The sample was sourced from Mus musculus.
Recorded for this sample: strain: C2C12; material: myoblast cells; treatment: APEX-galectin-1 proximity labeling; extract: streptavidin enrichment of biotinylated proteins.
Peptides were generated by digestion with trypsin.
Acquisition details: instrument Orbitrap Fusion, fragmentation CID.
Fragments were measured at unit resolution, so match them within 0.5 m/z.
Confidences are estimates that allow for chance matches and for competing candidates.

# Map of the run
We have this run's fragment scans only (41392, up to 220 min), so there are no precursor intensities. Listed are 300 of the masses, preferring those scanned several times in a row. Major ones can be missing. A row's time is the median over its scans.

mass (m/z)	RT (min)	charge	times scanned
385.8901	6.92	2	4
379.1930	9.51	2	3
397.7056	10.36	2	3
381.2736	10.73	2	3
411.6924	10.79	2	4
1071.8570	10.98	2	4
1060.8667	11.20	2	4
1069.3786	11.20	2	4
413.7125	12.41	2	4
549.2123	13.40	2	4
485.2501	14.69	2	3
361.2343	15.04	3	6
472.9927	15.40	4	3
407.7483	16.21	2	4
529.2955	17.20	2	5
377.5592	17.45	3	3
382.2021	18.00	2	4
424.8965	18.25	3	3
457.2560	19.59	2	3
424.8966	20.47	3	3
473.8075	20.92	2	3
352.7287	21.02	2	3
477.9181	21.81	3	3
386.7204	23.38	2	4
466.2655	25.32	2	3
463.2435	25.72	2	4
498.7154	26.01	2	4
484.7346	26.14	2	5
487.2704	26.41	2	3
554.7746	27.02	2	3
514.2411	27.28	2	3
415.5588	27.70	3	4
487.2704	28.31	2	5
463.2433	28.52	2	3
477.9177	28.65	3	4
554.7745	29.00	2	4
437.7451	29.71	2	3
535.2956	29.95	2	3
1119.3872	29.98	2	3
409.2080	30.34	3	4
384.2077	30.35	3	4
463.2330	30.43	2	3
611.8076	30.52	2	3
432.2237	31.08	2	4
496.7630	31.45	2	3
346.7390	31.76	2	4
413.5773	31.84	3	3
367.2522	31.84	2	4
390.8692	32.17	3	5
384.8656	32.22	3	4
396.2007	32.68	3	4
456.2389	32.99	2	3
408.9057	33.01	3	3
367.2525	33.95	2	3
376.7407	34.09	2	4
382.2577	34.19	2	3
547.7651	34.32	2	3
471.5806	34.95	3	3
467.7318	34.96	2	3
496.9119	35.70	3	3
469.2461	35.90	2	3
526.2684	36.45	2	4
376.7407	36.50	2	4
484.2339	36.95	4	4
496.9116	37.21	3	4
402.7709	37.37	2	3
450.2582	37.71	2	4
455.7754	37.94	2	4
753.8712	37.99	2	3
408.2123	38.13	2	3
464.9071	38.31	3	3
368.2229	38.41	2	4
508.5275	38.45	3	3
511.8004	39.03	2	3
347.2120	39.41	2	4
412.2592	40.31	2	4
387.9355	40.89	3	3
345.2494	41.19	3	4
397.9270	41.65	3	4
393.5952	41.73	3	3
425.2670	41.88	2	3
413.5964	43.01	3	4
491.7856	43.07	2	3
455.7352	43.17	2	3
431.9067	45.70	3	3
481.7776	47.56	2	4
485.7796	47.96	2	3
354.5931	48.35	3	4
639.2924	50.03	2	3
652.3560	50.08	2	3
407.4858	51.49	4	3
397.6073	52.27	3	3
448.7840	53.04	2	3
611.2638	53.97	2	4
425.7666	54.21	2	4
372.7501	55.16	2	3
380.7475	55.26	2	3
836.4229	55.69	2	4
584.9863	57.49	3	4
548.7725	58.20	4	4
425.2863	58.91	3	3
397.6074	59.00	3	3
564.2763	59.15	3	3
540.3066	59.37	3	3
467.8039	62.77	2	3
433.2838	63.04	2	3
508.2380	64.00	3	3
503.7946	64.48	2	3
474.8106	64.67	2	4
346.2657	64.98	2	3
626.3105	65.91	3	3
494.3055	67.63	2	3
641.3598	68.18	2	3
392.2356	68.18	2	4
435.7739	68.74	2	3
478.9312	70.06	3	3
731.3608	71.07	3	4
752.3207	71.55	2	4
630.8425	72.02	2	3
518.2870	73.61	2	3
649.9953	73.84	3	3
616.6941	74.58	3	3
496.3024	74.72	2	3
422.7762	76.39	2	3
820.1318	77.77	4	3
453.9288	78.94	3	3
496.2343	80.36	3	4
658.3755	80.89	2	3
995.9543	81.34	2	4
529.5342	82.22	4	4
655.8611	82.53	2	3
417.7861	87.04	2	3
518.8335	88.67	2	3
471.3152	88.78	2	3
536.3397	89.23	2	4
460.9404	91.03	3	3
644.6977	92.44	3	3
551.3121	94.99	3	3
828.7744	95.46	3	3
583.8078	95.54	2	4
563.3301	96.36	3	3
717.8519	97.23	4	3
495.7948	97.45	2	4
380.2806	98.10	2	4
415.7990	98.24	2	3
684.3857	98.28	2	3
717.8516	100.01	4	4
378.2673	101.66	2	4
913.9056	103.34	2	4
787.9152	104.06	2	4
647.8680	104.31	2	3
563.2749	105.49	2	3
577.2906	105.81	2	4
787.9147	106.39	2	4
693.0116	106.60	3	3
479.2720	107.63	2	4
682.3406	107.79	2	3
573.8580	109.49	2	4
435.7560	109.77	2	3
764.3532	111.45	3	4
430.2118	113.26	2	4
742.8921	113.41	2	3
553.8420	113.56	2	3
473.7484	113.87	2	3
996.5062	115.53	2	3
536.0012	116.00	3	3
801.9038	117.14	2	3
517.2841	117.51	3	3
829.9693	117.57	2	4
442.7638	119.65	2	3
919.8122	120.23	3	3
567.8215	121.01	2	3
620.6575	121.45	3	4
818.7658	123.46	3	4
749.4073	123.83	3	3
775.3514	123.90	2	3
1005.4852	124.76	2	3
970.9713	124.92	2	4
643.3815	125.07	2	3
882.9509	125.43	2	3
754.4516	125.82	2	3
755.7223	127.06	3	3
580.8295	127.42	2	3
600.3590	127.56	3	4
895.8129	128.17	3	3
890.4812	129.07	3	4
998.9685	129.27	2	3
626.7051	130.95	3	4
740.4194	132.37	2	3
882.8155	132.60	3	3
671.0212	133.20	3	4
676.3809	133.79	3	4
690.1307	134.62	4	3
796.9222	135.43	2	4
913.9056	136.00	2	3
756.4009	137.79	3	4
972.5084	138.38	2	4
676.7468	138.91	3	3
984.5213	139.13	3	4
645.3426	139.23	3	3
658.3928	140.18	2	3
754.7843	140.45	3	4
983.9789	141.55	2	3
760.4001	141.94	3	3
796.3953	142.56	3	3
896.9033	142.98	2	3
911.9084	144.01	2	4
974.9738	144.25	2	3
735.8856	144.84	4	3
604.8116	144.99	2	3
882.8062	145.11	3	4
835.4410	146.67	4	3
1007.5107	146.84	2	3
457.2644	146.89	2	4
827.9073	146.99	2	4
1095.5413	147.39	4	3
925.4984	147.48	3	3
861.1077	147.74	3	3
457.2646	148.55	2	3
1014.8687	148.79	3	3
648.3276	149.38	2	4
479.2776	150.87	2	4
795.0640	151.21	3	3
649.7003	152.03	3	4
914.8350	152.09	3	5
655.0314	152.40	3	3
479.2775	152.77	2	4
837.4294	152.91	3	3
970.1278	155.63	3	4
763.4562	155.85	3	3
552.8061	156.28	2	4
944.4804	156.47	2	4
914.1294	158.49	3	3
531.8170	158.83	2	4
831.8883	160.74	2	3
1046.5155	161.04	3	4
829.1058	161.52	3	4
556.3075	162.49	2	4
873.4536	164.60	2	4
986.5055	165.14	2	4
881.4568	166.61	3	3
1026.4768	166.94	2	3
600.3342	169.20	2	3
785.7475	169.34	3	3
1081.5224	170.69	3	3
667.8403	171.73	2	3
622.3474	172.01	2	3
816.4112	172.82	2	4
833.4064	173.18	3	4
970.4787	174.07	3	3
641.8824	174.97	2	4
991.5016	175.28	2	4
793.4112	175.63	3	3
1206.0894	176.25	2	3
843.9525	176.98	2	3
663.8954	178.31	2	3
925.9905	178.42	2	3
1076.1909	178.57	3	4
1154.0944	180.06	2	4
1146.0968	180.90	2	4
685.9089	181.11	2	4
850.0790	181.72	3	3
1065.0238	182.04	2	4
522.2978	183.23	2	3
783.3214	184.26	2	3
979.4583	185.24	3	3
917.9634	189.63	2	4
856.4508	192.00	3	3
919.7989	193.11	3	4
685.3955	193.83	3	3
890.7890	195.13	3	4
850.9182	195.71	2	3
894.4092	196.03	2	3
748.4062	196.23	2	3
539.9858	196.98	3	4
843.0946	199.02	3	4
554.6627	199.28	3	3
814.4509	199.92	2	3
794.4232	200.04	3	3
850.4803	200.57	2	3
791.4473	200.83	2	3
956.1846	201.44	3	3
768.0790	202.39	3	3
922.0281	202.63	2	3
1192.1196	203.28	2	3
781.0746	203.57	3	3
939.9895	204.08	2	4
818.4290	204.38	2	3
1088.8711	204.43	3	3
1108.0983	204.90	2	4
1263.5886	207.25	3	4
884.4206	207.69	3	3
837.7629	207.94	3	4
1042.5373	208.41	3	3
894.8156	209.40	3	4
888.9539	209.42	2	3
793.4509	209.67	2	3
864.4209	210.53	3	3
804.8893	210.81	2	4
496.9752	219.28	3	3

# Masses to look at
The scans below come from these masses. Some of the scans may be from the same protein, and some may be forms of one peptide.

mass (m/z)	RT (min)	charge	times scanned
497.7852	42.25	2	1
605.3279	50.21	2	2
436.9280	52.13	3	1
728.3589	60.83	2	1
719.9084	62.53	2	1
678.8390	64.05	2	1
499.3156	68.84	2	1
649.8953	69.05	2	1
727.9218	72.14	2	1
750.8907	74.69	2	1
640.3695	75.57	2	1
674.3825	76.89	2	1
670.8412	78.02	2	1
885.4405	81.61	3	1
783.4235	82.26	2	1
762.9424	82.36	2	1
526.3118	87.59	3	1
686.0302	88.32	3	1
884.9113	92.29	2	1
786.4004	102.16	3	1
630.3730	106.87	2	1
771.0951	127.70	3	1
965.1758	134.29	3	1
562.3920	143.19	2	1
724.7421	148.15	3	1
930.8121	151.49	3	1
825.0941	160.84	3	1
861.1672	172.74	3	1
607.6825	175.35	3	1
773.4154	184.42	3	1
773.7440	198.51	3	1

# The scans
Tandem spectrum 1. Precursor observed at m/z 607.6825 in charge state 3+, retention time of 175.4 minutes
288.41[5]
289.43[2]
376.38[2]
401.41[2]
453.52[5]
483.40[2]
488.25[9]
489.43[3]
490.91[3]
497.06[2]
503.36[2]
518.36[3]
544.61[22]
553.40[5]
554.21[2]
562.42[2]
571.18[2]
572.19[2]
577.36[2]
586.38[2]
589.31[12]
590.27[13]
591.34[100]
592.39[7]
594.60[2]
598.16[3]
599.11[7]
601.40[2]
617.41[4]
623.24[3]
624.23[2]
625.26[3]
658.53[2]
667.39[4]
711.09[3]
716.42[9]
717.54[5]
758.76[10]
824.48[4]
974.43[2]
Peak labels: 288.41 [y2]; 401.41 [y3]; 488.25 [y4]; 489.43 [y4 M+1]; 497.06 [b7 2+]; 544.61 [b8-H2O 2+]; 553.40 [b8 2+]; 577.36 [b3]; 617.41 [y5]; 667.39 [b10 2+]; 711.09 [b11 2+]; 716.42 [y6]; 717.54 [y6 M+1]; 758.76 [b12-H2O 2+]
What it could be:
#1 [TMT6plex]-SIFEQASIVESLLR - very likely, 90%
From: Mesoderm-specific transcript protein (Mest, Q07646)

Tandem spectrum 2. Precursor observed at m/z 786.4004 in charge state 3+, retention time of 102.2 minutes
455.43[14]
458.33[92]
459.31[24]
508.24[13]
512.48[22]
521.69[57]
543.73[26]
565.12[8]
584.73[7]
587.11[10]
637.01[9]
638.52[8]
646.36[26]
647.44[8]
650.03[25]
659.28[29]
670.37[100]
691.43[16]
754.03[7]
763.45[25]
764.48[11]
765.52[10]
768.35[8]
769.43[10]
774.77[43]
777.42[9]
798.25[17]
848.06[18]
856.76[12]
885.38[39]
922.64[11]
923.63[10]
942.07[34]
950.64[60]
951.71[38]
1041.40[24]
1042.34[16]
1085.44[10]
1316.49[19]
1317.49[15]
Peak labels: 455.43 [b3]; 458.33 [y4]; 459.31 [y4 M+1]; 512.48 [b4]; 521.69 [y10 2+]; 565.12 [y11 2+]; 587.11 [b12 2+]; 637.01 [y13 2+]; 646.36 [y6]; 647.44 [y6 M+1]; 650.03 [b14-H2O 2+]; 659.28 [b14 2+]; 763.45 [b7]; 764.48 [b7 M+1]; 774.77 [y7]; 798.25 [y17 2+]; 856.76 [b18 2+]; 885.38 [b19 2+]; 950.64 [b20 2+]; 1041.40 [y10]; 1042.34 [y10 M+1]
What it could be:
#1 [TMT6plex]-GPAGPPGPPGASGSPGLQGMPGER - very likely, 90%
From: Collagen alpha-1(III) chain (Col3a1, P08121)

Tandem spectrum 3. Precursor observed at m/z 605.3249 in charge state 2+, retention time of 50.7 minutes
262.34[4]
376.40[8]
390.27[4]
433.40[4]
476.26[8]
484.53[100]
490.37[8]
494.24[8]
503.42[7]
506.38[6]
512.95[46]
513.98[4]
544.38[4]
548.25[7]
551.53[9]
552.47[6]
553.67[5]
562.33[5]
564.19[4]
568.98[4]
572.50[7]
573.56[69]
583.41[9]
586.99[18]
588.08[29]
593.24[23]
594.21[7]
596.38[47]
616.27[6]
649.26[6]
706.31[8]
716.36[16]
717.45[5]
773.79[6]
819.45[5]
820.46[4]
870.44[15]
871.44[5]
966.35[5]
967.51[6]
Peak labels: 376.40 [y1]; 433.40 [y2]; 476.26 [b7-H2O]; 484.53 [y8 2+]; 490.37 [y3]; 494.24 [b7]; 512.95 [y9 2+]; 596.38 [precursor-H2O 2+]; 716.36 [y5]; 717.45 [y5 M+1]; 870.44 [y7]; 871.44 [y7 M+1]; 967.51 [y8]
What it could be:
#1 GGAGPPGPEGGK[TMT6plex] - near certain, 99%
From: Collagen alpha-1(III) chain (Col3a1, P08121)

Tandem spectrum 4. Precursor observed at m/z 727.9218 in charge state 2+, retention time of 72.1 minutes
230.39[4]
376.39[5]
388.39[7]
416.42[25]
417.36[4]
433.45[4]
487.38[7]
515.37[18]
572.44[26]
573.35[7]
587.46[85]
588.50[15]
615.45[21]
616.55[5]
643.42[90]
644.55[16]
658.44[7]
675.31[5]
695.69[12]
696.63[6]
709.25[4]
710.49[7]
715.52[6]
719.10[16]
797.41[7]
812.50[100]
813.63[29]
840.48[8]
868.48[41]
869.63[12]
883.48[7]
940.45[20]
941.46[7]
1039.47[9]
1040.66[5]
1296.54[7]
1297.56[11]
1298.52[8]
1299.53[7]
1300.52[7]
Peak labels: 376.39 [y1]; 388.39 [a2]; 416.42 [b2 or y2-NH3]; 433.45 [y2]; 487.38 [a3]; 515.37 [b3]; 572.44 [b4]; 573.35 [b4 M+1]; 587.46 [y4]; 588.50 [y4 M+1]; 615.45 [a5]; 643.42 [b5]; 644.55 [b5 M+1]; 658.44 [y5]; 715.52 [y6]; 719.10 [precursor-H2O 2+]; 797.41 [b7]; 812.50 [y7]; 813.63 [y7 M+1]; 840.48 [a8]; 868.48 [b8]; 869.63 [b8 M+1]; 883.48 [y8]; 940.45 [y9]; 941.46 [y9 M+1]; 1039.47 [y10]; 1040.66 [y10 M+1]
What it could be:
#1 [TMT6plex]-GEVGAPGAPGGK[TMT6plex] - near certain, 99%
From: Collagen alpha-1(III) chain (Col3a1, P08121)

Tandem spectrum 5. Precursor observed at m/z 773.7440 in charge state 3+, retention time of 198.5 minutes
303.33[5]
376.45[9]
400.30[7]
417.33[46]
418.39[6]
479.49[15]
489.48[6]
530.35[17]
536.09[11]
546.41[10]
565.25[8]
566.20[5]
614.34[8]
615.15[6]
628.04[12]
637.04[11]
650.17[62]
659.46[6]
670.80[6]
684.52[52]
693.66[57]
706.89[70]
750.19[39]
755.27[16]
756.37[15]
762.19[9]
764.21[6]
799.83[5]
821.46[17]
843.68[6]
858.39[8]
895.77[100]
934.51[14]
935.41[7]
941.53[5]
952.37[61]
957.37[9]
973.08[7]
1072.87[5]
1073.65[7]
Peak labels: 303.33 [y2]; 400.30 [y3-NH3]; 417.33 [y3]; 418.39 [y3 M+1]; 479.49 [b7 2+]; 530.35 [y4]; 536.09 [b8 2+]; 546.41 [a3]; 614.34 [b4-NH3]; 628.04 [b10-H2O 2+]; 637.04 [b10 2+]; 684.52 [b11-H2O 2+]; 693.66 [b11 2+]; 750.19 [b12 2+]; 821.46 [y6]; 858.39 [b6]; 895.77 [b14 2+]; 934.51 [y7]; 935.41 [y7 M+1]; 952.37 [b15 2+]; 957.37 [b7]
What it could be:
#1 [TMT6plex]-N[Deamidated]NDGNLVIDSLLQYINQR - toss-up, 45%
#2 [TMT6plex]-NN[Deamidated]DGNLVIDSLLQYINQR - long shot, 25%
#3 [TMT6plex]-NNDGN[Deamidated]LVIDSLLQYINQR - long shot, 20%
From: Mesoderm-specific transcript protein (Mest, Q07646)

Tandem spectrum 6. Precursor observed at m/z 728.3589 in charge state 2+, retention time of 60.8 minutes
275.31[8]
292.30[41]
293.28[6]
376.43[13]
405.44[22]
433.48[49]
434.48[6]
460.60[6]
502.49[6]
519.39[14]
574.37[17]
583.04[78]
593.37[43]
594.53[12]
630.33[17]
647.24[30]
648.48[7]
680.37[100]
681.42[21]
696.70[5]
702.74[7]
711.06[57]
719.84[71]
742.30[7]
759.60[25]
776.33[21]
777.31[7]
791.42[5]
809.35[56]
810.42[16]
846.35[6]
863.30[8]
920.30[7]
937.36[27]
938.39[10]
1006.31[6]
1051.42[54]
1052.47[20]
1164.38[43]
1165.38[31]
Peak labels: 275.31 [b2-NH3]; 292.30 [b2]; 376.43 [y1]; 405.44 [y5 2+ or b3]; 433.48 [y2]; 434.48 [y2 M+1]; 502.49 [b4-NH3]; 519.39 [b4]; 583.04 [y8 2+]; 593.37 [y3]; 594.53 [y3 M+1]; 630.33 [b5-NH3]; 647.24 [b5]; 680.37 [y4]; 681.42 [y4 M+1]; 719.84 [precursor-H2O 2+]; 776.33 [b6]; 777.31 [b6 M+1]; 791.42 [y5-H2O]; 809.35 [y5]; 810.42 [y5 M+1]; 846.35 [b7-NH3]; 863.30 [b7]; 920.30 [y6-NH3]; 937.36 [y6]; 938.39 [y6 M+1]; 1006.31 [b8-NH3]; 1051.42 [y7]; 1052.47 [y7 M+1]; 1164.38 [y8]; 1165.38 [y8 M+1]
What it could be:
#1 YQLNQESC[Carbamidomethyl]GK[TMT6plex] - near certain, 99%
From: Fractalkine (Cx3cl1, O35188)

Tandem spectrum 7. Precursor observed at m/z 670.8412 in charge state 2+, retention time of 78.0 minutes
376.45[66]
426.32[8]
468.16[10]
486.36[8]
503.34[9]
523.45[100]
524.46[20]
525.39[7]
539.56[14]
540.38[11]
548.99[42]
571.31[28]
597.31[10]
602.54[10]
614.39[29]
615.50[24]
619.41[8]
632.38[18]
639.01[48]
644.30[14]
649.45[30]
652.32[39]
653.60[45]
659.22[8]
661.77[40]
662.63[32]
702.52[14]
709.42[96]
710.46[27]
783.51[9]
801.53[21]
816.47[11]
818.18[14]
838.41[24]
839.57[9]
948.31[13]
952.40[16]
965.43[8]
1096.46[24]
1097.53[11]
Peak labels: 376.45 [y1]; 503.34 [b5]; 523.45 [y2]; 524.46 [y2 M+1]; 548.99 [y8 2+]; 614.39 [y9 2+ or b6-H2O]; 632.38 [b6]; 652.32 [y3]; 661.77 [precursor-H2O 2+]; 709.42 [y4]; 710.46 [y4 M+1]; 818.18 [b8]; 838.41 [y5]; 839.57 [y5 M+1]; 948.31 [b9-NH3]; 952.40 [y6]; 965.43 [b9]; 1096.46 [y8]; 1097.53 [y8 M+1]
What it could be:
#1 LMGSNEGEFK[TMT6plex] - near certain, 99%
From: Collagen alpha-1(III) chain (Col3a1, P08121)

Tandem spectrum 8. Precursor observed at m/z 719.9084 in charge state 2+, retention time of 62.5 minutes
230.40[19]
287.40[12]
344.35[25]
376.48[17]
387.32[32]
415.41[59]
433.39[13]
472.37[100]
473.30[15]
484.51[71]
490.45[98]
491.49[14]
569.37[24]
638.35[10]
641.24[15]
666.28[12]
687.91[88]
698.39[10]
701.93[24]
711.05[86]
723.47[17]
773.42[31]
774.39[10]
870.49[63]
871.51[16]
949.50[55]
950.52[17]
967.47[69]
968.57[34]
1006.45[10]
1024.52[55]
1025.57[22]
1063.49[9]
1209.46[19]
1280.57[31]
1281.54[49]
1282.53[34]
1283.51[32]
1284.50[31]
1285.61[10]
Compared with scan 3, this peptide measures about 229.17 Da heavier. Recurring here: that scan's y1, y2, y3, y7, y8 and y8 2+. Moved by the same mass: scan 3's b7 to 723.47.
Peak labels: 287.40 [b1]; 344.35 [b2]; 376.48 [y1]; 387.32 [a3]; 415.41 [b3 or y2-H2O]; 433.39 [y2]; 472.37 [b4]; 473.30 [b4 M+1]; 484.51 [y8 2+]; 490.45 [y3]; 491.49 [y3 M+1]; 569.37 [b5]; 638.35 [a6]; 666.28 [b6]; 698.39 [y5-H2O]; 711.05 [precursor-H2O 2+]; 723.47 [b7]; 773.42 [y6]; 774.39 [y6 M+1]; 870.49 [y7]; 871.51 [y7 M+1]; 949.50 [b9]; 950.52 [b9 M+1]; 967.47 [y8]; 968.57 [y8 M+1]; 1006.45 [b10]; 1024.52 [y9]; 1025.57 [y9 M+1]; 1063.49 [b11]
What it could be:
#1 [TMT6plex]-GGAGPPGPEGGK[TMT6plex] - near certain, 99%
From: Collagen alpha-1(III) chain (Col3a1, P08121)

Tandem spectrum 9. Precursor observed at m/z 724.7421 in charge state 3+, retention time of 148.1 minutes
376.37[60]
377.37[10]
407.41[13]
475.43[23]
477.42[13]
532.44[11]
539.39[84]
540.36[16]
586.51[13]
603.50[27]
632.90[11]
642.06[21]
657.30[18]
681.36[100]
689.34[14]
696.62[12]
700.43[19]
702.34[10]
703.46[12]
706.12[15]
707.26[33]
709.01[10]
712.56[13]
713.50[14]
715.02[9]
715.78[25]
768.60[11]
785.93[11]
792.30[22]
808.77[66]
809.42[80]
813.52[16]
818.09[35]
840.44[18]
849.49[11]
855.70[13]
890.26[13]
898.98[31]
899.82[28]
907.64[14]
Peak labels: 376.37 [y1]; 377.37 [y1 M+1]; 407.41 [y5 2+]; 475.43 [y2]; 532.44 [b5]; 603.50 [y3]; 642.06 [y10 2+]; 700.43 [b7-H2O]; 813.52 [y5]; 849.49 [b17 2+]; 898.98 [b18 2+]
What it could be:
#1 VLAFTSVGDGPLSDPIQVK[TMT6plex] - very likely, 90%
From: Receptor-type tyrosine-protein phosphatase S (Ptprs, B0V2N1)

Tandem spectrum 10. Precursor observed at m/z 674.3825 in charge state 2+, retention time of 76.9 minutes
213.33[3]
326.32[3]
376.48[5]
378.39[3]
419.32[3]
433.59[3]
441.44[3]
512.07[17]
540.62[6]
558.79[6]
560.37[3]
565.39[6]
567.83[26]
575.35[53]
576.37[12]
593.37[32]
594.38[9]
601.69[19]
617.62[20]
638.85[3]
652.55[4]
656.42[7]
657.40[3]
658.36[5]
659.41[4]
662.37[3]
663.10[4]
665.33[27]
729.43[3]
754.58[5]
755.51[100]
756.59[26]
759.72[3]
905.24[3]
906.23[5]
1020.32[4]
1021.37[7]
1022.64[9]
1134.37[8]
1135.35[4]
Peak labels: 326.32 [b5]; 376.48 [y1]; 433.59 [y2]; 512.07 [y9 2+]; 540.62 [y10 2+]; 565.39 [a8]; 575.35 [b8-H2O]; 576.37 [b8-H2O M+1]; 593.37 [b8]; 594.38 [b8 M+1]; 601.69 [y4]; 617.62 [y12 2+]; 658.36 [y5]; 662.37 [a9]; 665.33 [precursor-H2O 2+]; 729.43 [b10-H2O]; 755.51 [y6]; 756.59 [y6 M+1]; 1022.64 [y9]
What it could be:
#1 GGPGGPGLPGPAGK[TMT6plex] - near certain, 99%
From: Collagen alpha-1(III) chain (Col3a1, P08121)

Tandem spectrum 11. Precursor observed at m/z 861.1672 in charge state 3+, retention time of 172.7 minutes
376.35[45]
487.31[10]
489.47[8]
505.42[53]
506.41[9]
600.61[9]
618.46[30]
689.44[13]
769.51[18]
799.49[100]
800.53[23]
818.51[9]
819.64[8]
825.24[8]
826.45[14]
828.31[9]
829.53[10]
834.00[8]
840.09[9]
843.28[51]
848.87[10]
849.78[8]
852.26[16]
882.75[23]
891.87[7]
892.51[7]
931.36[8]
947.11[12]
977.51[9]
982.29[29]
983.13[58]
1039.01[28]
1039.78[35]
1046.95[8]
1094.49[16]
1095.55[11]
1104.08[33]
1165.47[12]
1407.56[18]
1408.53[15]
Peak labels: 376.35 [y1]; 487.31 [y2-H2O]; 505.42 [y2]; 506.41 [y2 M+1]; 618.46 [y3]; 689.44 [y4]; 769.51 [b12 2+]; 799.49 [b5]; 818.51 [y5]; 826.45 [b13 2+]; 843.28 [y13 2+]; 882.75 [b14 2+]; 891.87 [y14 2+]; 947.11 [b15 2+]; 1039.01 [b17 2+]; 1104.08 [b18 2+]
What it could be:
#1 [TMT6plex]-EVNNIPPTTTQILLEALEK[TMT6plex] - near certain, 99%
From: Receptor-type tyrosine-protein phosphatase S (Ptprs, B0V2N1)

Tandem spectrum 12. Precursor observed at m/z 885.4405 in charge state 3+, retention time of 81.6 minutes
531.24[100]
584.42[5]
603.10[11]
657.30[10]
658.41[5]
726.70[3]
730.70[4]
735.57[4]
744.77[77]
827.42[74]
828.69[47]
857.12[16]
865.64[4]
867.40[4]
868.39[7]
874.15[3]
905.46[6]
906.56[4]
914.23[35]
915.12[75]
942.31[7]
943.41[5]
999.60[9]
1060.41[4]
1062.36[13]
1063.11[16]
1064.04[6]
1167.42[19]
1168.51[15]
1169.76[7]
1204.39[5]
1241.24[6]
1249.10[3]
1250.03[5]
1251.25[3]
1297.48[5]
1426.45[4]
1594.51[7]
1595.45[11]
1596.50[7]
Peak labels: 531.24 [b3]; 584.42 [y13 2+]; 603.10 [b8 2+]; 657.30 [y7]; 658.41 [y7 M+1]; 744.77 [b11 2+]; 827.42 [y9]; 857.12 [b14 2+]; 905.46 [b15-H2O 2+]; 914.23 [b15 2+]; 942.31 [y10]; 943.41 [y10 M+1]; 999.60 [b17 2+]; 1060.41 [b6]; 1062.36 [y21 2+]; 1167.42 [y13]; 1168.51 [y13 M+1]; 1204.39 [b8]; 1594.51 [y18]
What it could be:
#1 [TMT6plex]-GEDGK[TMT6plex]DGSPGEPGAN[Deamidated]GLPGAAGER - very likely, 90%
From: Collagen alpha-1(III) chain (Col3a1, P08121)

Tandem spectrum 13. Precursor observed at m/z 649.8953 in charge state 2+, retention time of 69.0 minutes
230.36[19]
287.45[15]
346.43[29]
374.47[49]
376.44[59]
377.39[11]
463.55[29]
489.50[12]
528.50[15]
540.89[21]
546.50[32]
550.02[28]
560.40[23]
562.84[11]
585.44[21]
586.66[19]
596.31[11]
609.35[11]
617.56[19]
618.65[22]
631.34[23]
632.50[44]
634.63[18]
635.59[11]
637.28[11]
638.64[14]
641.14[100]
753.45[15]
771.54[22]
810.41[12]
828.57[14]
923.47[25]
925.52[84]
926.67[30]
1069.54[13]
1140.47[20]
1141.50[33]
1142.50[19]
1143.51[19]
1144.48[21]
Peak labels: 287.45 [b1]; 346.43 [a2]; 374.47 [b2]; 376.44 [y1]; 377.39 [y1 M+1]; 463.55 [y7 2+]; 489.50 [y2]; 528.50 [b4 or y3-H2O]; 546.50 [y3]; 641.14 [precursor-H2O 2+]; 753.45 [b6]; 771.54 [y5]; 810.41 [b7]; 828.57 [y6]; 923.47 [b8]; 925.52 [y7]; 926.67 [y7 M+1]
What it could be:
#1 [TMT6plex]-GSPGPQGIK[TMT6plex] - near certain, 99%
From: Collagen alpha-1(III) chain (Col3a1, P08121)

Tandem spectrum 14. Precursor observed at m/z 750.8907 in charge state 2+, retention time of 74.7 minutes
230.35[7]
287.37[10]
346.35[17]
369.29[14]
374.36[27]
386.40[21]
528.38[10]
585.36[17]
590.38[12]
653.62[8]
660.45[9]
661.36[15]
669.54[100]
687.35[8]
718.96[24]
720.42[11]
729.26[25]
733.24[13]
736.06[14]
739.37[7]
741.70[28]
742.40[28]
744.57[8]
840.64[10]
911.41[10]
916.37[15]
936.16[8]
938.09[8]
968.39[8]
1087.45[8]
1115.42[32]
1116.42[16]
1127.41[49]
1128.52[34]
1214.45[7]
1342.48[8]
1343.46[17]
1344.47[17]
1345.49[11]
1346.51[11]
Peak labels: 287.37 [b1]; 346.35 [a2]; 369.29 [y4-NH3]; 374.36 [b2]; 386.40 [y4]; 528.38 [b4]; 585.36 [b5]; 590.38 [y6]; 661.36 [y7]; 739.37 [b7]; 741.70 [precursor-H2O 2+]; 744.57 [y8-H2O]; 840.64 [b8]; 911.41 [b9]; 916.37 [y10]; 968.39 [b10]; 1115.42 [b11]; 1116.42 [b11 M+1]; 1127.41 [y13]; 1128.52 [y13 M+1]; 1214.45 [y14]
What it could be:
#1 [TMT6plex]-GSPGGPGTAGFPGGR - near certain, 99%
From: Collagen alpha-1(III) chain (Col3a1, P08121)

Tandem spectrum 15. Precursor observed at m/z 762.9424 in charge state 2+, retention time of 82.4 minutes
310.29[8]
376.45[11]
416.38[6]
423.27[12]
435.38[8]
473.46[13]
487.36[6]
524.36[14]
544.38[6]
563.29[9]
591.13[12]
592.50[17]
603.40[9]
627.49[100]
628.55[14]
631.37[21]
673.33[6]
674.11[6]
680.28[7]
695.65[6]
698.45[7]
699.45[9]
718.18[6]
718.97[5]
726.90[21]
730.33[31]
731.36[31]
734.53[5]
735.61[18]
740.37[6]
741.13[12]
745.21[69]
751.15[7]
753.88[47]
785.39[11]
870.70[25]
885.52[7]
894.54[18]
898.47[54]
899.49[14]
Peak labels: 376.45 [y1]; 416.38 [b2]; 473.46 [y2]; 487.36 [b3]; 544.38 [b4]; 603.40 [a5]; 627.49 [y4]; 628.55 [y4 M+1]; 631.37 [b5]; 740.37 [y5]; 753.88 [precursor-H2O 2+]; 785.39 [b7]; 894.54 [y7]; 898.47 [b8]; 899.49 [b8 M+1]
What it could be:
#1 [TMT6plex]-GEAGSPGIPGPK[TMT6plex] - near certain, 99%
From: Collagen alpha-1(III) chain (Col3a1, P08121)

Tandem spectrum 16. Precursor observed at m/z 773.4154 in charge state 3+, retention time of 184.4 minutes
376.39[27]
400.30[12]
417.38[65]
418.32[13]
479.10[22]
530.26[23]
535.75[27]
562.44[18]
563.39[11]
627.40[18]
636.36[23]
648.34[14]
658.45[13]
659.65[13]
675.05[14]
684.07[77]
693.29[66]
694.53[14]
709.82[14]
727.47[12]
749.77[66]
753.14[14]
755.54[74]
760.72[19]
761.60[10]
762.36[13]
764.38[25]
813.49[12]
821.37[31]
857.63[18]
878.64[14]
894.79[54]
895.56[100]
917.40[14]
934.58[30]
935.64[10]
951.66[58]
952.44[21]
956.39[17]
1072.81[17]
Peak labels: 417.38 [y3]; 418.32 [y3 M+1]; 530.26 [y4]; 627.40 [b10-H2O 2+]; 636.36 [b10 2+]; 684.07 [b11-H2O 2+]; 693.29 [y5]; 749.77 [b12 2+]; 813.49 [b13 2+]; 821.37 [y6]; 894.79 [b14 2+]; 917.40 [y7-NH3]; 934.58 [y7]; 935.64 [y7 M+1]; 951.66 [b15 2+]; 956.39 [b7]; 1072.81 [b17 2+]
What it could be:
#1 [TMT6plex]-NNDGNLVIDSLLQYINQR - very likely, 90%
From: Mesoderm-specific transcript protein (Mest, Q07646)

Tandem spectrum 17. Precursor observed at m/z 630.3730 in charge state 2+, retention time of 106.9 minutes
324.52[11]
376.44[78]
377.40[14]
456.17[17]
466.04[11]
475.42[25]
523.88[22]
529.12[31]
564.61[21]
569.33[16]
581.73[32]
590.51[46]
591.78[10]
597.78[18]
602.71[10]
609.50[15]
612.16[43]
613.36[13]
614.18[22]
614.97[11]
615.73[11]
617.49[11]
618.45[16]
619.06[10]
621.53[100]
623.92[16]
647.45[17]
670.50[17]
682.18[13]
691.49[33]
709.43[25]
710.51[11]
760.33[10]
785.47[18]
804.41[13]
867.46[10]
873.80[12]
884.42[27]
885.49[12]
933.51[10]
Peak labels: 376.44 [y1]; 377.40 [y1 M+1]; 456.17 [b4]; 475.42 [y2]; 523.88 [y7 2+]; 569.33 [b5]; 590.51 [y3]; 621.53 [precursor-H2O 2+]; 670.50 [b6]; 691.49 [y4]; 785.47 [b7]; 804.41 [y5]; 867.46 [b8-NH3]; 884.42 [b8]; 885.49 [b8 M+1]; 933.51 [y6]
What it could be:
#1 NVLELTDVK[TMT6plex] - near certain, 99%
From: Receptor-type tyrosine-protein phosphatase S (Ptprs, B0V2N1)

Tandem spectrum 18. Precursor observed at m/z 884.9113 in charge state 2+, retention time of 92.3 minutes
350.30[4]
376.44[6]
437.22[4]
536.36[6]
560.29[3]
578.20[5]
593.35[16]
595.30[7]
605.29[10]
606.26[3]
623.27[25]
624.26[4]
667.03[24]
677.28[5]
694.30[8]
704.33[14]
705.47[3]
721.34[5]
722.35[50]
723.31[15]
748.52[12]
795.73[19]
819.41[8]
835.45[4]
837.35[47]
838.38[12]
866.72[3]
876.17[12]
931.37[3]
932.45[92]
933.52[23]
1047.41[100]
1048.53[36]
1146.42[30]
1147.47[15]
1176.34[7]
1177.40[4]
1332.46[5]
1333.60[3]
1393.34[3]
Peak labels: 376.44 [y1]; 437.22 [b4]; 536.36 [y2]; 593.35 [y3]; 595.30 [a5]; 605.29 [b5-H2O]; 606.26 [b5-H2O M+1]; 623.27 [b5]; 624.26 [b5 M+1]; 667.03 [y9 2+]; 694.30 [a6]; 704.33 [b6-H2O or y4-NH3]; 721.34 [y4]; 722.35 [b6]; 723.31 [b6 M+1]; 748.52 [y10 2+]; 819.41 [b7-H2O]; 835.45 [y5]; 837.35 [b7]; 838.38 [b7 M+1]; 876.17 [precursor-H2O 2+]; 932.45 [y6]; 933.52 [y6 M+1]; 1047.41 [y7]; 1146.42 [y8]; 1147.47 [y8 M+1]; 1176.34 [b10]; 1177.40 [b10 M+1]
What it could be:
#1 SGEYWVDPNQGC[Carbamidomethyl]K[TMT6plex] - near certain, 99%
From: Collagen alpha-1(III) chain (Col3a1, P08121)

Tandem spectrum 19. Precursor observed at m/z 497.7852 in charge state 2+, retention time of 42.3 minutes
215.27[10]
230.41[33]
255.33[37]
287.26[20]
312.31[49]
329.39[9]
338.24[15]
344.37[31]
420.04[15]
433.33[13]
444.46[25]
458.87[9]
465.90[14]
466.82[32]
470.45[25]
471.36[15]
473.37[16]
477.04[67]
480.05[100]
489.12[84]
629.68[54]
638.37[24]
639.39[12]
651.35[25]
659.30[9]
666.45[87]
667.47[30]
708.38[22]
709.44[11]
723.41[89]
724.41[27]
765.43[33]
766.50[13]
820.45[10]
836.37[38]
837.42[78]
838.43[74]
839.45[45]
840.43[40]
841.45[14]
Peak labels: 287.26 [b1]; 344.37 [b2]; 489.12 [precursor-H2O 2+]; 638.37 [a6]; 651.35 [y7]; 666.45 [b6]; 667.47 [b6 M+1]; 708.38 [y8]; 709.44 [y8 M+1]; 723.41 [b7]; 724.41 [b7 M+1]; 820.45 [b8]
What it could be:
#1 [TMT6plex]-GGPGPAGPR - very likely, 95%
From: Collagen alpha-1(III) chain (Col3a1, P08121)

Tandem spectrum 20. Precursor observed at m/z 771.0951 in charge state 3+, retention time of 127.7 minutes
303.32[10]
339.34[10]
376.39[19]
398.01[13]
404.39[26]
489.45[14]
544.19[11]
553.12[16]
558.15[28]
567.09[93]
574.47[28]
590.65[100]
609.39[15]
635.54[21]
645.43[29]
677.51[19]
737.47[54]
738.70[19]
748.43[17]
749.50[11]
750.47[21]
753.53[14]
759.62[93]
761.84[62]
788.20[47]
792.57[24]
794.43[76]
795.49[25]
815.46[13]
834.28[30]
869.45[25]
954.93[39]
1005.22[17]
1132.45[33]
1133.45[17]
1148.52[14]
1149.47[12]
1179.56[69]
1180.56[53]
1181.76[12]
Peak labels: 303.32 [y3]; 398.01 [b7 2+]; 404.39 [y4]; 567.09 [b11 2+]; 574.47 [y6]; 590.65 [y13 2+]; 609.39 [b5]; 645.43 [y7]; 737.47 [b6]; 750.47 [y17-H2O 2+]; 759.62 [y17 2+]; 788.20 [y18 2+]; 794.43 [b7]; 795.49 [b7 M+1]; 815.46 [y9]; 834.28 [b17 2+]; 869.45 [b18 2+]; 954.93 [b20 2+]; 1005.22 [b21 2+]; 1132.45 [b11]; 1133.45 [b11 M+1]; 1179.56 [y13]; 1180.56 [y13 M+1]
What it could be:
#1 [TMT6plex]-GPPGAQGPPGSPGPLGIAGLTGAR - very likely, 90%
From: Collagen alpha-1(III) chain (Col3a1, P08121)

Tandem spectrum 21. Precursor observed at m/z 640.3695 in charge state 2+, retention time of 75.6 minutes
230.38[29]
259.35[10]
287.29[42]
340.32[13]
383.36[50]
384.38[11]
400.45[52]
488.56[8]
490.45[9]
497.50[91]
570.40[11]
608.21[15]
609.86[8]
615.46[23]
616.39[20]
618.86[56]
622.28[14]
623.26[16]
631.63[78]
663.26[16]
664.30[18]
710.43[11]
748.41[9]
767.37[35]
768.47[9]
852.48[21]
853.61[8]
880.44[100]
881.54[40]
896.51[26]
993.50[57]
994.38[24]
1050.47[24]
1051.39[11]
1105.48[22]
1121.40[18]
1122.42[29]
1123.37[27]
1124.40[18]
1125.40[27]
Peak labels: 259.35 [a1]; 287.29 [b1]; 400.45 [y9 2+ or y4]; 497.50 [y11 2+]; 570.40 [y6]; 631.63 [precursor-H2O 2+]; 710.43 [b6]; 767.37 [b7]; 768.47 [b7 M+1]; 852.48 [a8]; 880.44 [b8]; 881.54 [b8 M+1]; 896.51 [y10]; 993.50 [y11]; 994.38 [y11 M+1]; 1105.48 [b11]
What it could be:
#1 [TMT6plex]-GPPGTAGIPGAR - near certain, 99%
From: Collagen alpha-1(III) chain (Col3a1, P08121)

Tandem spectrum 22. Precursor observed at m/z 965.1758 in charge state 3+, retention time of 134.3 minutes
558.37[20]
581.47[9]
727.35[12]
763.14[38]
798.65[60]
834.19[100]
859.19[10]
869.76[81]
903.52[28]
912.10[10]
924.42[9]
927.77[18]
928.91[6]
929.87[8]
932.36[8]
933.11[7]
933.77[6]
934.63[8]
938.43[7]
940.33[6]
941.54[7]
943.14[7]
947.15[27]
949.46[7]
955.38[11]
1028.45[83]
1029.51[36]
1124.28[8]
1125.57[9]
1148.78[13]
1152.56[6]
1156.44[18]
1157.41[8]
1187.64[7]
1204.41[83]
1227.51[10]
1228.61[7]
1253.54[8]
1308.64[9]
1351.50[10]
Peak labels: 558.37 [b4]; 727.35 [b13 2+]; 763.14 [b14 2+]; 798.65 [b15 2+]; 834.19 [b16 2+]; 869.76 [b17 2+]; 924.42 [b18-H2O 2+]; 1028.45 [y10]; 1029.51 [y10 M+1]; 1156.44 [y11]; 1157.41 [y11 M+1]; 1187.64 [b24-H2O 2+]; 1204.41 [y25 2+]; 1227.51 [y12]; 1228.61 [y12 M+1]; 1253.54 [b25 2+]
What it could be:
#1 [TMT6plex]-EAGAPGPATETELAAAAQPGAETALTLR - toss-up, 60%
#2 something else - toss-up, 40%
From: Receptor-type tyrosine-protein phosphatase S (Ptprs, B0V2N1), if the peptide is right

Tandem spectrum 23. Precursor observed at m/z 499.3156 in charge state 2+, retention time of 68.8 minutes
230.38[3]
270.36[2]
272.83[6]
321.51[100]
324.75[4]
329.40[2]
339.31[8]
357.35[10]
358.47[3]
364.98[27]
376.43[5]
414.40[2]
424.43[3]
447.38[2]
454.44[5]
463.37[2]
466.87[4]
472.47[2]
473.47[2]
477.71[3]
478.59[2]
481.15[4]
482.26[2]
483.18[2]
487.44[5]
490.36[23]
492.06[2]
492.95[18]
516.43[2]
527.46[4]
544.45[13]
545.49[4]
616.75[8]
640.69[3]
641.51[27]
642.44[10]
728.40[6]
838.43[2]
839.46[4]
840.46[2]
Peak labels: 270.36 [b3]; 321.51 [y4 2+]; 339.31 [b4-H2O]; 357.35 [b4]; 358.47 [b4 M+1]; 364.98 [y5 2+]; 376.43 [y1]; 414.40 [y6 2+]; 447.38 [y2]; 454.44 [b5]; 490.36 [precursor-H2O 2+]; 527.46 [y3-NH3]; 544.45 [y3]; 545.49 [y3 M+1]; 641.51 [y4]; 642.44 [y4 M+1]
What it could be:
#1 IGVSPPAK[TMT6plex] - near certain, 99%
From: Serine protease 23 (Prss23, Q9D6X6)

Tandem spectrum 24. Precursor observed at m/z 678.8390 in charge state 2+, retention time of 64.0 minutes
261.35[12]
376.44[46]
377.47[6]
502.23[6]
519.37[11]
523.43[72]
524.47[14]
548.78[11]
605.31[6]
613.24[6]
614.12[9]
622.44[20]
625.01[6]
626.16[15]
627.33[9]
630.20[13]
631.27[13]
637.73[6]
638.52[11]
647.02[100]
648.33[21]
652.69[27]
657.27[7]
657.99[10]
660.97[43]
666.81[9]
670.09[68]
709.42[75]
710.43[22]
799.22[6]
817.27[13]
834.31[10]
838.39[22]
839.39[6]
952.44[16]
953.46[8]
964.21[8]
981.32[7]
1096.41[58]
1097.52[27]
Against scan 7, the neutral mass is about 16.00 Da heavier. Recurring here: that scan's y1, y2, y3, y4, y5, y6, y8 and y8 2+. Moved by the same mass: scan 7's b5 to 519.37, b6 to 648.33, b8 to 834.31, b9 to 981.32.
Peak labels: 261.35 [b2]; 376.44 [y1]; 377.47 [y1 M+1]; 502.23 [b5-NH3]; 519.37 [b5]; 523.43 [y2]; 524.47 [y2 M+1]; 548.78 [y8 2+]; 622.44 [y9 2+]; 630.20 [b6-H2O]; 648.33 [b6]; 652.69 [y3]; 670.09 [precursor-H2O 2+]; 709.42 [y4]; 710.43 [y4 M+1]; 817.27 [b8-NH3]; 834.31 [b8]; 838.39 [y5]; 839.39 [y5 M+1]; 952.44 [y6]; 953.46 [y6 M+1]; 981.32 [b9]; 1096.41 [y8]; 1097.52 [y8 M+1]
What it could be:
#1 LM[Oxidation]GSNEGEFK[TMT6plex] - near certain, 99%
From: Collagen alpha-1(III) chain (Col3a1, P08121)

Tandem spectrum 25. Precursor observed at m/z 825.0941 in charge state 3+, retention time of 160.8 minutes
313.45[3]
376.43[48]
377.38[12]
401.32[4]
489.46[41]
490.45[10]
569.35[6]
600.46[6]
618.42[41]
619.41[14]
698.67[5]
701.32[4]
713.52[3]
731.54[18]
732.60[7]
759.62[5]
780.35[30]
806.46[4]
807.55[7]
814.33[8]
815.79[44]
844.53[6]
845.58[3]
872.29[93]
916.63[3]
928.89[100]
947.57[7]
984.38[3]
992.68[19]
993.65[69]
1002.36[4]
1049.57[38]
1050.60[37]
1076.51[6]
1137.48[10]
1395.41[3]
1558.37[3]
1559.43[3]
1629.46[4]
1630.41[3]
Peak labels: 376.43 [y1]; 377.38 [y1 M+1]; 401.32 [b2]; 489.46 [y2]; 490.45 [y2 M+1]; 569.35 [b4-NH3]; 600.46 [y3-H2O]; 618.42 [y3]; 619.41 [y3 M+1]; 698.67 [b11 2+]; 701.32 [b5]; 713.52 [y4-H2O]; 731.54 [y4]; 732.60 [y4 M+1]; 806.46 [b13-H2O 2+]; 814.33 [b6]; 815.79 [b13 2+]; 844.53 [y5]; 845.58 [y5 M+1]; 872.29 [b14 2+]; 928.89 [b15 2+]; 992.68 [y15-H2O 2+ or b16 2+]; 1002.36 [b8]; 1049.57 [b17 2+]; 1395.41 [b11]
What it could be:
#1 [TMT6plex]-GNANDIGMDYDYALLELK[TMT6plex] - near certain, 99%
From: Serine protease 23 (Prss23, Q9D6X6)

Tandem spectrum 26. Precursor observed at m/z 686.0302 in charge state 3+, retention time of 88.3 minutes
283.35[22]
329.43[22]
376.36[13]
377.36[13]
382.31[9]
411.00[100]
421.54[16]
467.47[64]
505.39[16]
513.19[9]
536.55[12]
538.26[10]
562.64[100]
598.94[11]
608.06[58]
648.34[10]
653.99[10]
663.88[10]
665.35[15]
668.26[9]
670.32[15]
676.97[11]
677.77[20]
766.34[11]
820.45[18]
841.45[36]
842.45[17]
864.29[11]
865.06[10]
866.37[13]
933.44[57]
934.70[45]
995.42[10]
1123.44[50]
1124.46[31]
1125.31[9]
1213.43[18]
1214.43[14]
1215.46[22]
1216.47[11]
Peak labels: 382.31 [b6 2+]; 467.47 [b8 2+]; 538.26 [b4]; 562.64 [y12 2+]; 608.06 [b11 2+]; 670.32 [y7-NH3]; 820.45 [b7]; 841.45 [y9]; 842.45 [y9 M+1]; 864.29 [b17 2+]; 933.44 [b8]; 1123.44 [y12]; 1124.46 [y12 M+1]; 1215.46 [b11]; 1216.47 [b11 M+1]
What it could be:
#1 [TMT6plex]-GPPGPQGLPGQPGTAGEPGR - very likely, 90%
From: Collagen alpha-1(III) chain (Col3a1, P08121)

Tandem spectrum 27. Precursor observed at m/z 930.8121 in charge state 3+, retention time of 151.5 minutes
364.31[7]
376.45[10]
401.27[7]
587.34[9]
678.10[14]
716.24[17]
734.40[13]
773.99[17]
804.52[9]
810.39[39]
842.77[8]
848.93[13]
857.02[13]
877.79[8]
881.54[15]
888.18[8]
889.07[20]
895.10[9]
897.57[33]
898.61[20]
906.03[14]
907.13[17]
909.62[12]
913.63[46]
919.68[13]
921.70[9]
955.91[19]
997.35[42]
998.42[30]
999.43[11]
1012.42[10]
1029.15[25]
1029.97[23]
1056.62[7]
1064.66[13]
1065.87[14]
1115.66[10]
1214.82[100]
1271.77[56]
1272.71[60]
Peak labels: 364.31 [b3]; 678.10 [y9 2+]; 716.24 [b7-H2O]; 734.40 [b7]; 881.54 [b8]; 897.57 [b14 2+ or y21 3+]; 906.03 [y13 2+]; 955.91 [y14 2+]; 997.35 [y8]; 998.42 [y8 M+1]; 1029.15 [y15 2+]; 1064.66 [y16 2+]; 1271.77 [y20 2+]
What it could be:
#1 TFDPTTAFVVEDLK[TMT6plex]PNTEYAFR - very likely, 90%
From: Receptor-type tyrosine-protein phosphatase S (Ptprs, B0V2N1)

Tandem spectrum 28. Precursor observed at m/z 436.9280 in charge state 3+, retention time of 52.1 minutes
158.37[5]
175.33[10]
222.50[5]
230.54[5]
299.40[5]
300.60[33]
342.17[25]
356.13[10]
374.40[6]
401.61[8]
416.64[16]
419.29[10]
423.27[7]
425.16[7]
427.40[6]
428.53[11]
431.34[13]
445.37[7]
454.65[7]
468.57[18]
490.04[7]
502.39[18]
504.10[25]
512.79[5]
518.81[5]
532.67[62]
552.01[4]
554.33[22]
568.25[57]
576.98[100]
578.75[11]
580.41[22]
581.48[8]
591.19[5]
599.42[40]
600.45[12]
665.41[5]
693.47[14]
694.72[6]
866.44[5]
Peak labels: 175.33 [y1]; 222.50 [b2 2+]; 299.40 [b4 2+]; 300.60 [y7 2+]; 356.13 [b5 2+ or y4-H2O]; 374.40 [y4]; 427.40 [y5-H2O]; 431.34 [precursor-H2O 3+]; 445.37 [y5]; 468.57 [b8 2+]; 502.39 [y6]; 504.10 [b9 2+]; 532.67 [b10 2+]; 568.25 [b11 2+]; 580.41 [b4-NH3]; 581.48 [b4-NH3 M+1]; 599.42 [y7]; 600.45 [y7 M+1]; 693.47 [b5-NH3]; 866.44 [y10]
What it could be:
#1 [TMT6plex]-GRPGLPGAAGAR - near certain, 99%
From: Collagen alpha-1(III) chain (Col3a1, P08121)

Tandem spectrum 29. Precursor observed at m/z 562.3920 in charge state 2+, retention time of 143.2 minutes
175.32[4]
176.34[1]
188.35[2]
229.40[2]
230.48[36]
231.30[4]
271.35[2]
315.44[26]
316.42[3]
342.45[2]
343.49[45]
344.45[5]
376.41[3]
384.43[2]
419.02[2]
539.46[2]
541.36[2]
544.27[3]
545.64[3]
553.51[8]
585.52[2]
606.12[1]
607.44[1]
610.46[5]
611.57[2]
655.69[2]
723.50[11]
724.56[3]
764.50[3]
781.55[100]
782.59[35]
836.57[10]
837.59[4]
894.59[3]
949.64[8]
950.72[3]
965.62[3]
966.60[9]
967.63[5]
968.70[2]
Peak labels: 175.32 [y1]; 315.44 [a1]; 539.46 [b3]; 553.51 [precursor-H2O 2+]; 610.46 [b4]; 611.57 [b4 M+1]; 723.50 [b5]; 724.56 [b5 M+1]; 764.50 [y7-NH3]; 781.55 [y7]; 782.59 [y7 M+1]; 836.57 [b6]; 837.59 [b6 M+1]; 949.64 [b7]; 950.72 [b7 M+1]
What it could be:
#1 [TMT6plex]-IPVALLIR - near certain, 99%
From: Fractalkine (Cx3cl1, O35188)

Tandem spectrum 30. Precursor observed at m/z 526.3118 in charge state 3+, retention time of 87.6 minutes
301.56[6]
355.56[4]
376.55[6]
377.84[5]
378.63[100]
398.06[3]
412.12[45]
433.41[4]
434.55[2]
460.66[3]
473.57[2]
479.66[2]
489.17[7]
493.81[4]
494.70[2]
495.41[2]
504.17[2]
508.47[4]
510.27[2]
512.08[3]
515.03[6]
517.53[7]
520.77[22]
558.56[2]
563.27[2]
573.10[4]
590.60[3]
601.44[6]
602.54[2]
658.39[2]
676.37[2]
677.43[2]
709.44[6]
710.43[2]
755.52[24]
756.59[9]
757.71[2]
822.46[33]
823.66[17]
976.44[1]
Against scan 10, this peptide measures about 229.16 Da heavier. The peaks in common include that scan's y2, y4, y5, y6 and y9 2+. Moved by the same mass: scan 10's b8 to 822.46.
Peak labels: 378.63 [y6 2+]; 412.12 [b8 2+]; 433.41 [y2]; 512.08 [y9 2+]; 520.77 [precursor-H2O 3+]; 573.10 [b12 2+]; 601.44 [y4]; 602.54 [y4 M+1]; 658.39 [y5]; 709.44 [b7]; 710.43 [b7 M+1]; 755.52 [y6]; 756.59 [y6 M+1]; 822.46 [b8]; 823.66 [b8 M+1]
What it could be:
#1 [TMT6plex]-GGPGGPGLPGPAGK[TMT6plex] - near certain, 99%
From: Collagen alpha-1(III) chain (Col3a1, P08121)

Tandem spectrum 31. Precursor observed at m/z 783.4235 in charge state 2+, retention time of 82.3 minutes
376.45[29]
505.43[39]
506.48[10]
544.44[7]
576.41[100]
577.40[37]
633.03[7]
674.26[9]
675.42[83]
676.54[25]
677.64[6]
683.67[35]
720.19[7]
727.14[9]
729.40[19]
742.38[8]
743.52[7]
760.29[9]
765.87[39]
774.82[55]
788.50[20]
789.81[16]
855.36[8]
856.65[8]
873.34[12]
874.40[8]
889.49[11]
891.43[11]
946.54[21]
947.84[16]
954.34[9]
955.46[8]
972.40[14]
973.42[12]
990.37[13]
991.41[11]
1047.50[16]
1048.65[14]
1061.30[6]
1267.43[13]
Peak labels: 376.45 [y1]; 505.43 [y2]; 506.48 [y2 M+1]; 576.41 [y3]; 577.40 [y3 M+1]; 633.03 [y10 2+]; 675.42 [y4]; 676.54 [y4 M+1]; 683.67 [y11 2+]; 727.14 [y12 2+]; 760.29 [b8-H2O]; 774.82 [precursor-H2O 2+]; 788.50 [y5]; 873.34 [b9-H2O]; 874.40 [b9-H2O M+1]; 889.49 [y6]; 891.43 [b9]; 946.54 [y7]; 972.40 [b10-H2O]; 990.37 [b10]; 1047.50 [y8]; 1061.30 [b11]
What it could be:
#1 LSTGC[Carbamidomethyl]TGTLVAEK[TMT6plex] - near certain, 99%
From: Serine protease 23 (Prss23, Q9D6X6)

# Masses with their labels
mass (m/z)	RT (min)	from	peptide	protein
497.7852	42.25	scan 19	[TMT6plex]-GGPGPAGPR	Col3a1
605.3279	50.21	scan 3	GGAGPPGPEGGK[TMT6plex]	Col3a1
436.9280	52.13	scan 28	[TMT6plex]-GRPGLPGAAGAR	Col3a1
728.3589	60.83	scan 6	YQLNQESC[Carbamidomethyl]GK[TMT6plex]	Cx3cl1
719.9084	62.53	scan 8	[TMT6plex]-GGAGPPGPEGGK[TMT6plex]	Col3a1
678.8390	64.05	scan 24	LM[Oxidation]GSNEGEFK[TMT6plex]	Col3a1
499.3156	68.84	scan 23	IGVSPPAK[TMT6plex]	Prss23
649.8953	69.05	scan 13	[TMT6plex]-GSPGPQGIK[TMT6plex]	Col3a1
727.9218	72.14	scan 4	[TMT6plex]-GEVGAPGAPGGK[TMT6plex]	Col3a1
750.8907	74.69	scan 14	[TMT6plex]-GSPGGPGTAGFPGGR	Col3a1
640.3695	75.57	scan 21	[TMT6plex]-GPPGTAGIPGAR	Col3a1
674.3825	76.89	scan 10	GGPGGPGLPGPAGK[TMT6plex]	Col3a1
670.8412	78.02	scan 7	LMGSNEGEFK[TMT6plex]	Col3a1
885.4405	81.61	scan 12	[TMT6plex]-GEDGK[TMT6plex]DGSPGEPGAN[Deamidated]GLPGAAGER	Col3a1
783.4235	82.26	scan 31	LSTGC[Carbamidomethyl]TGTLVAEK[TMT6plex]	Prss23
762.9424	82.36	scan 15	[TMT6plex]-GEAGSPGIPGPK[TMT6plex]	Col3a1
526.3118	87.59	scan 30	[TMT6plex]-GGPGGPGLPGPAGK[TMT6plex]	Col3a1
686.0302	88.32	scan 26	[TMT6plex]-GPPGPQGLPGQPGTAGEPGR	Col3a1
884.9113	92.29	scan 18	SGEYWVDPNQGC[Carbamidomethyl]K[TMT6plex]	Col3a1
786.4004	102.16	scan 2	[TMT6plex]-GPAGPPGPPGASGSPGLQGMPGER	Col3a1
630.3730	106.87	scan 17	NVLELTDVK[TMT6plex]	Ptprs
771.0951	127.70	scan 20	[TMT6plex]-GPPGAQGPPGSPGPLGIAGLTGAR	Col3a1
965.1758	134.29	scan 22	[TMT6plex]-EAGAPGPATETELAAAAQPGAETALTLR (uncertain)	Ptprs, if the peptide is right
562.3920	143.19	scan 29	[TMT6plex]-IPVALLIR	Cx3cl1
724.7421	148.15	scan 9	VLAFTSVGDGPLSDPIQVK[TMT6plex]	Ptprs
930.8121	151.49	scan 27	TFDPTTAFVVEDLK[TMT6plex]PNTEYAFR	Ptprs
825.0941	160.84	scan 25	[TMT6plex]-GNANDIGMDYDYALLELK[TMT6plex]	Prss23
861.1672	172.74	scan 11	[TMT6plex]-EVNNIPPTTTQILLEALEK[TMT6plex]	Ptprs
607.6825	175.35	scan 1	[TMT6plex]-SIFEQASIVESLLR	Mest
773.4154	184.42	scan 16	[TMT6plex]-NNDGNLVIDSLLQYINQR	Mest
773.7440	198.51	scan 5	[TMT6plex]-N[Deamidated]NDGNLVIDSLLQYINQR (site uncertain)	Mest

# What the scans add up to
- Scans 1, 5 and 16: 2 peptides of Mesoderm-specific transcript protein (Mest, Q07646). These scans cover residues 119-132 and 241-258 of its 335 residues.
- Scans 2, 3, 4, 7, 8, 10, 12, 13, 14, 15, 18, 19, 20, 21, 24, 26, 28 and 30: 15 peptides of Collagen alpha-1(III) chain (Col3a1, P08121). These scans cover residues 308-319, 449-484, 509-517, 596-609, 662-673, 683-730, 863-877, 932-955, 968-976, 992-1011, 1272-1284 and 1390-1399 of its 1464 residues.
- Scans 6 and 29: 2 peptides of Fractalkine (Cx3cl1, O35188). These scans cover residues 43-60 of its 395 residues.
- Scans 9, 11, 17 and 27: 4 peptides of Receptor-type tyrosine-protein phosphatase S (Ptprs, B0V2N1). These scans cover residues 283-291, 488-506, 559-580 and 657-675 of its 1907 residues. Scan 22 may belong here too.
- Scans 23, 25 and 31: 3 peptides of Serine protease 23 (Prss23, Q9D6X6). These scans cover residues 155-167, 235-252 and 262-269 of its 382 residues.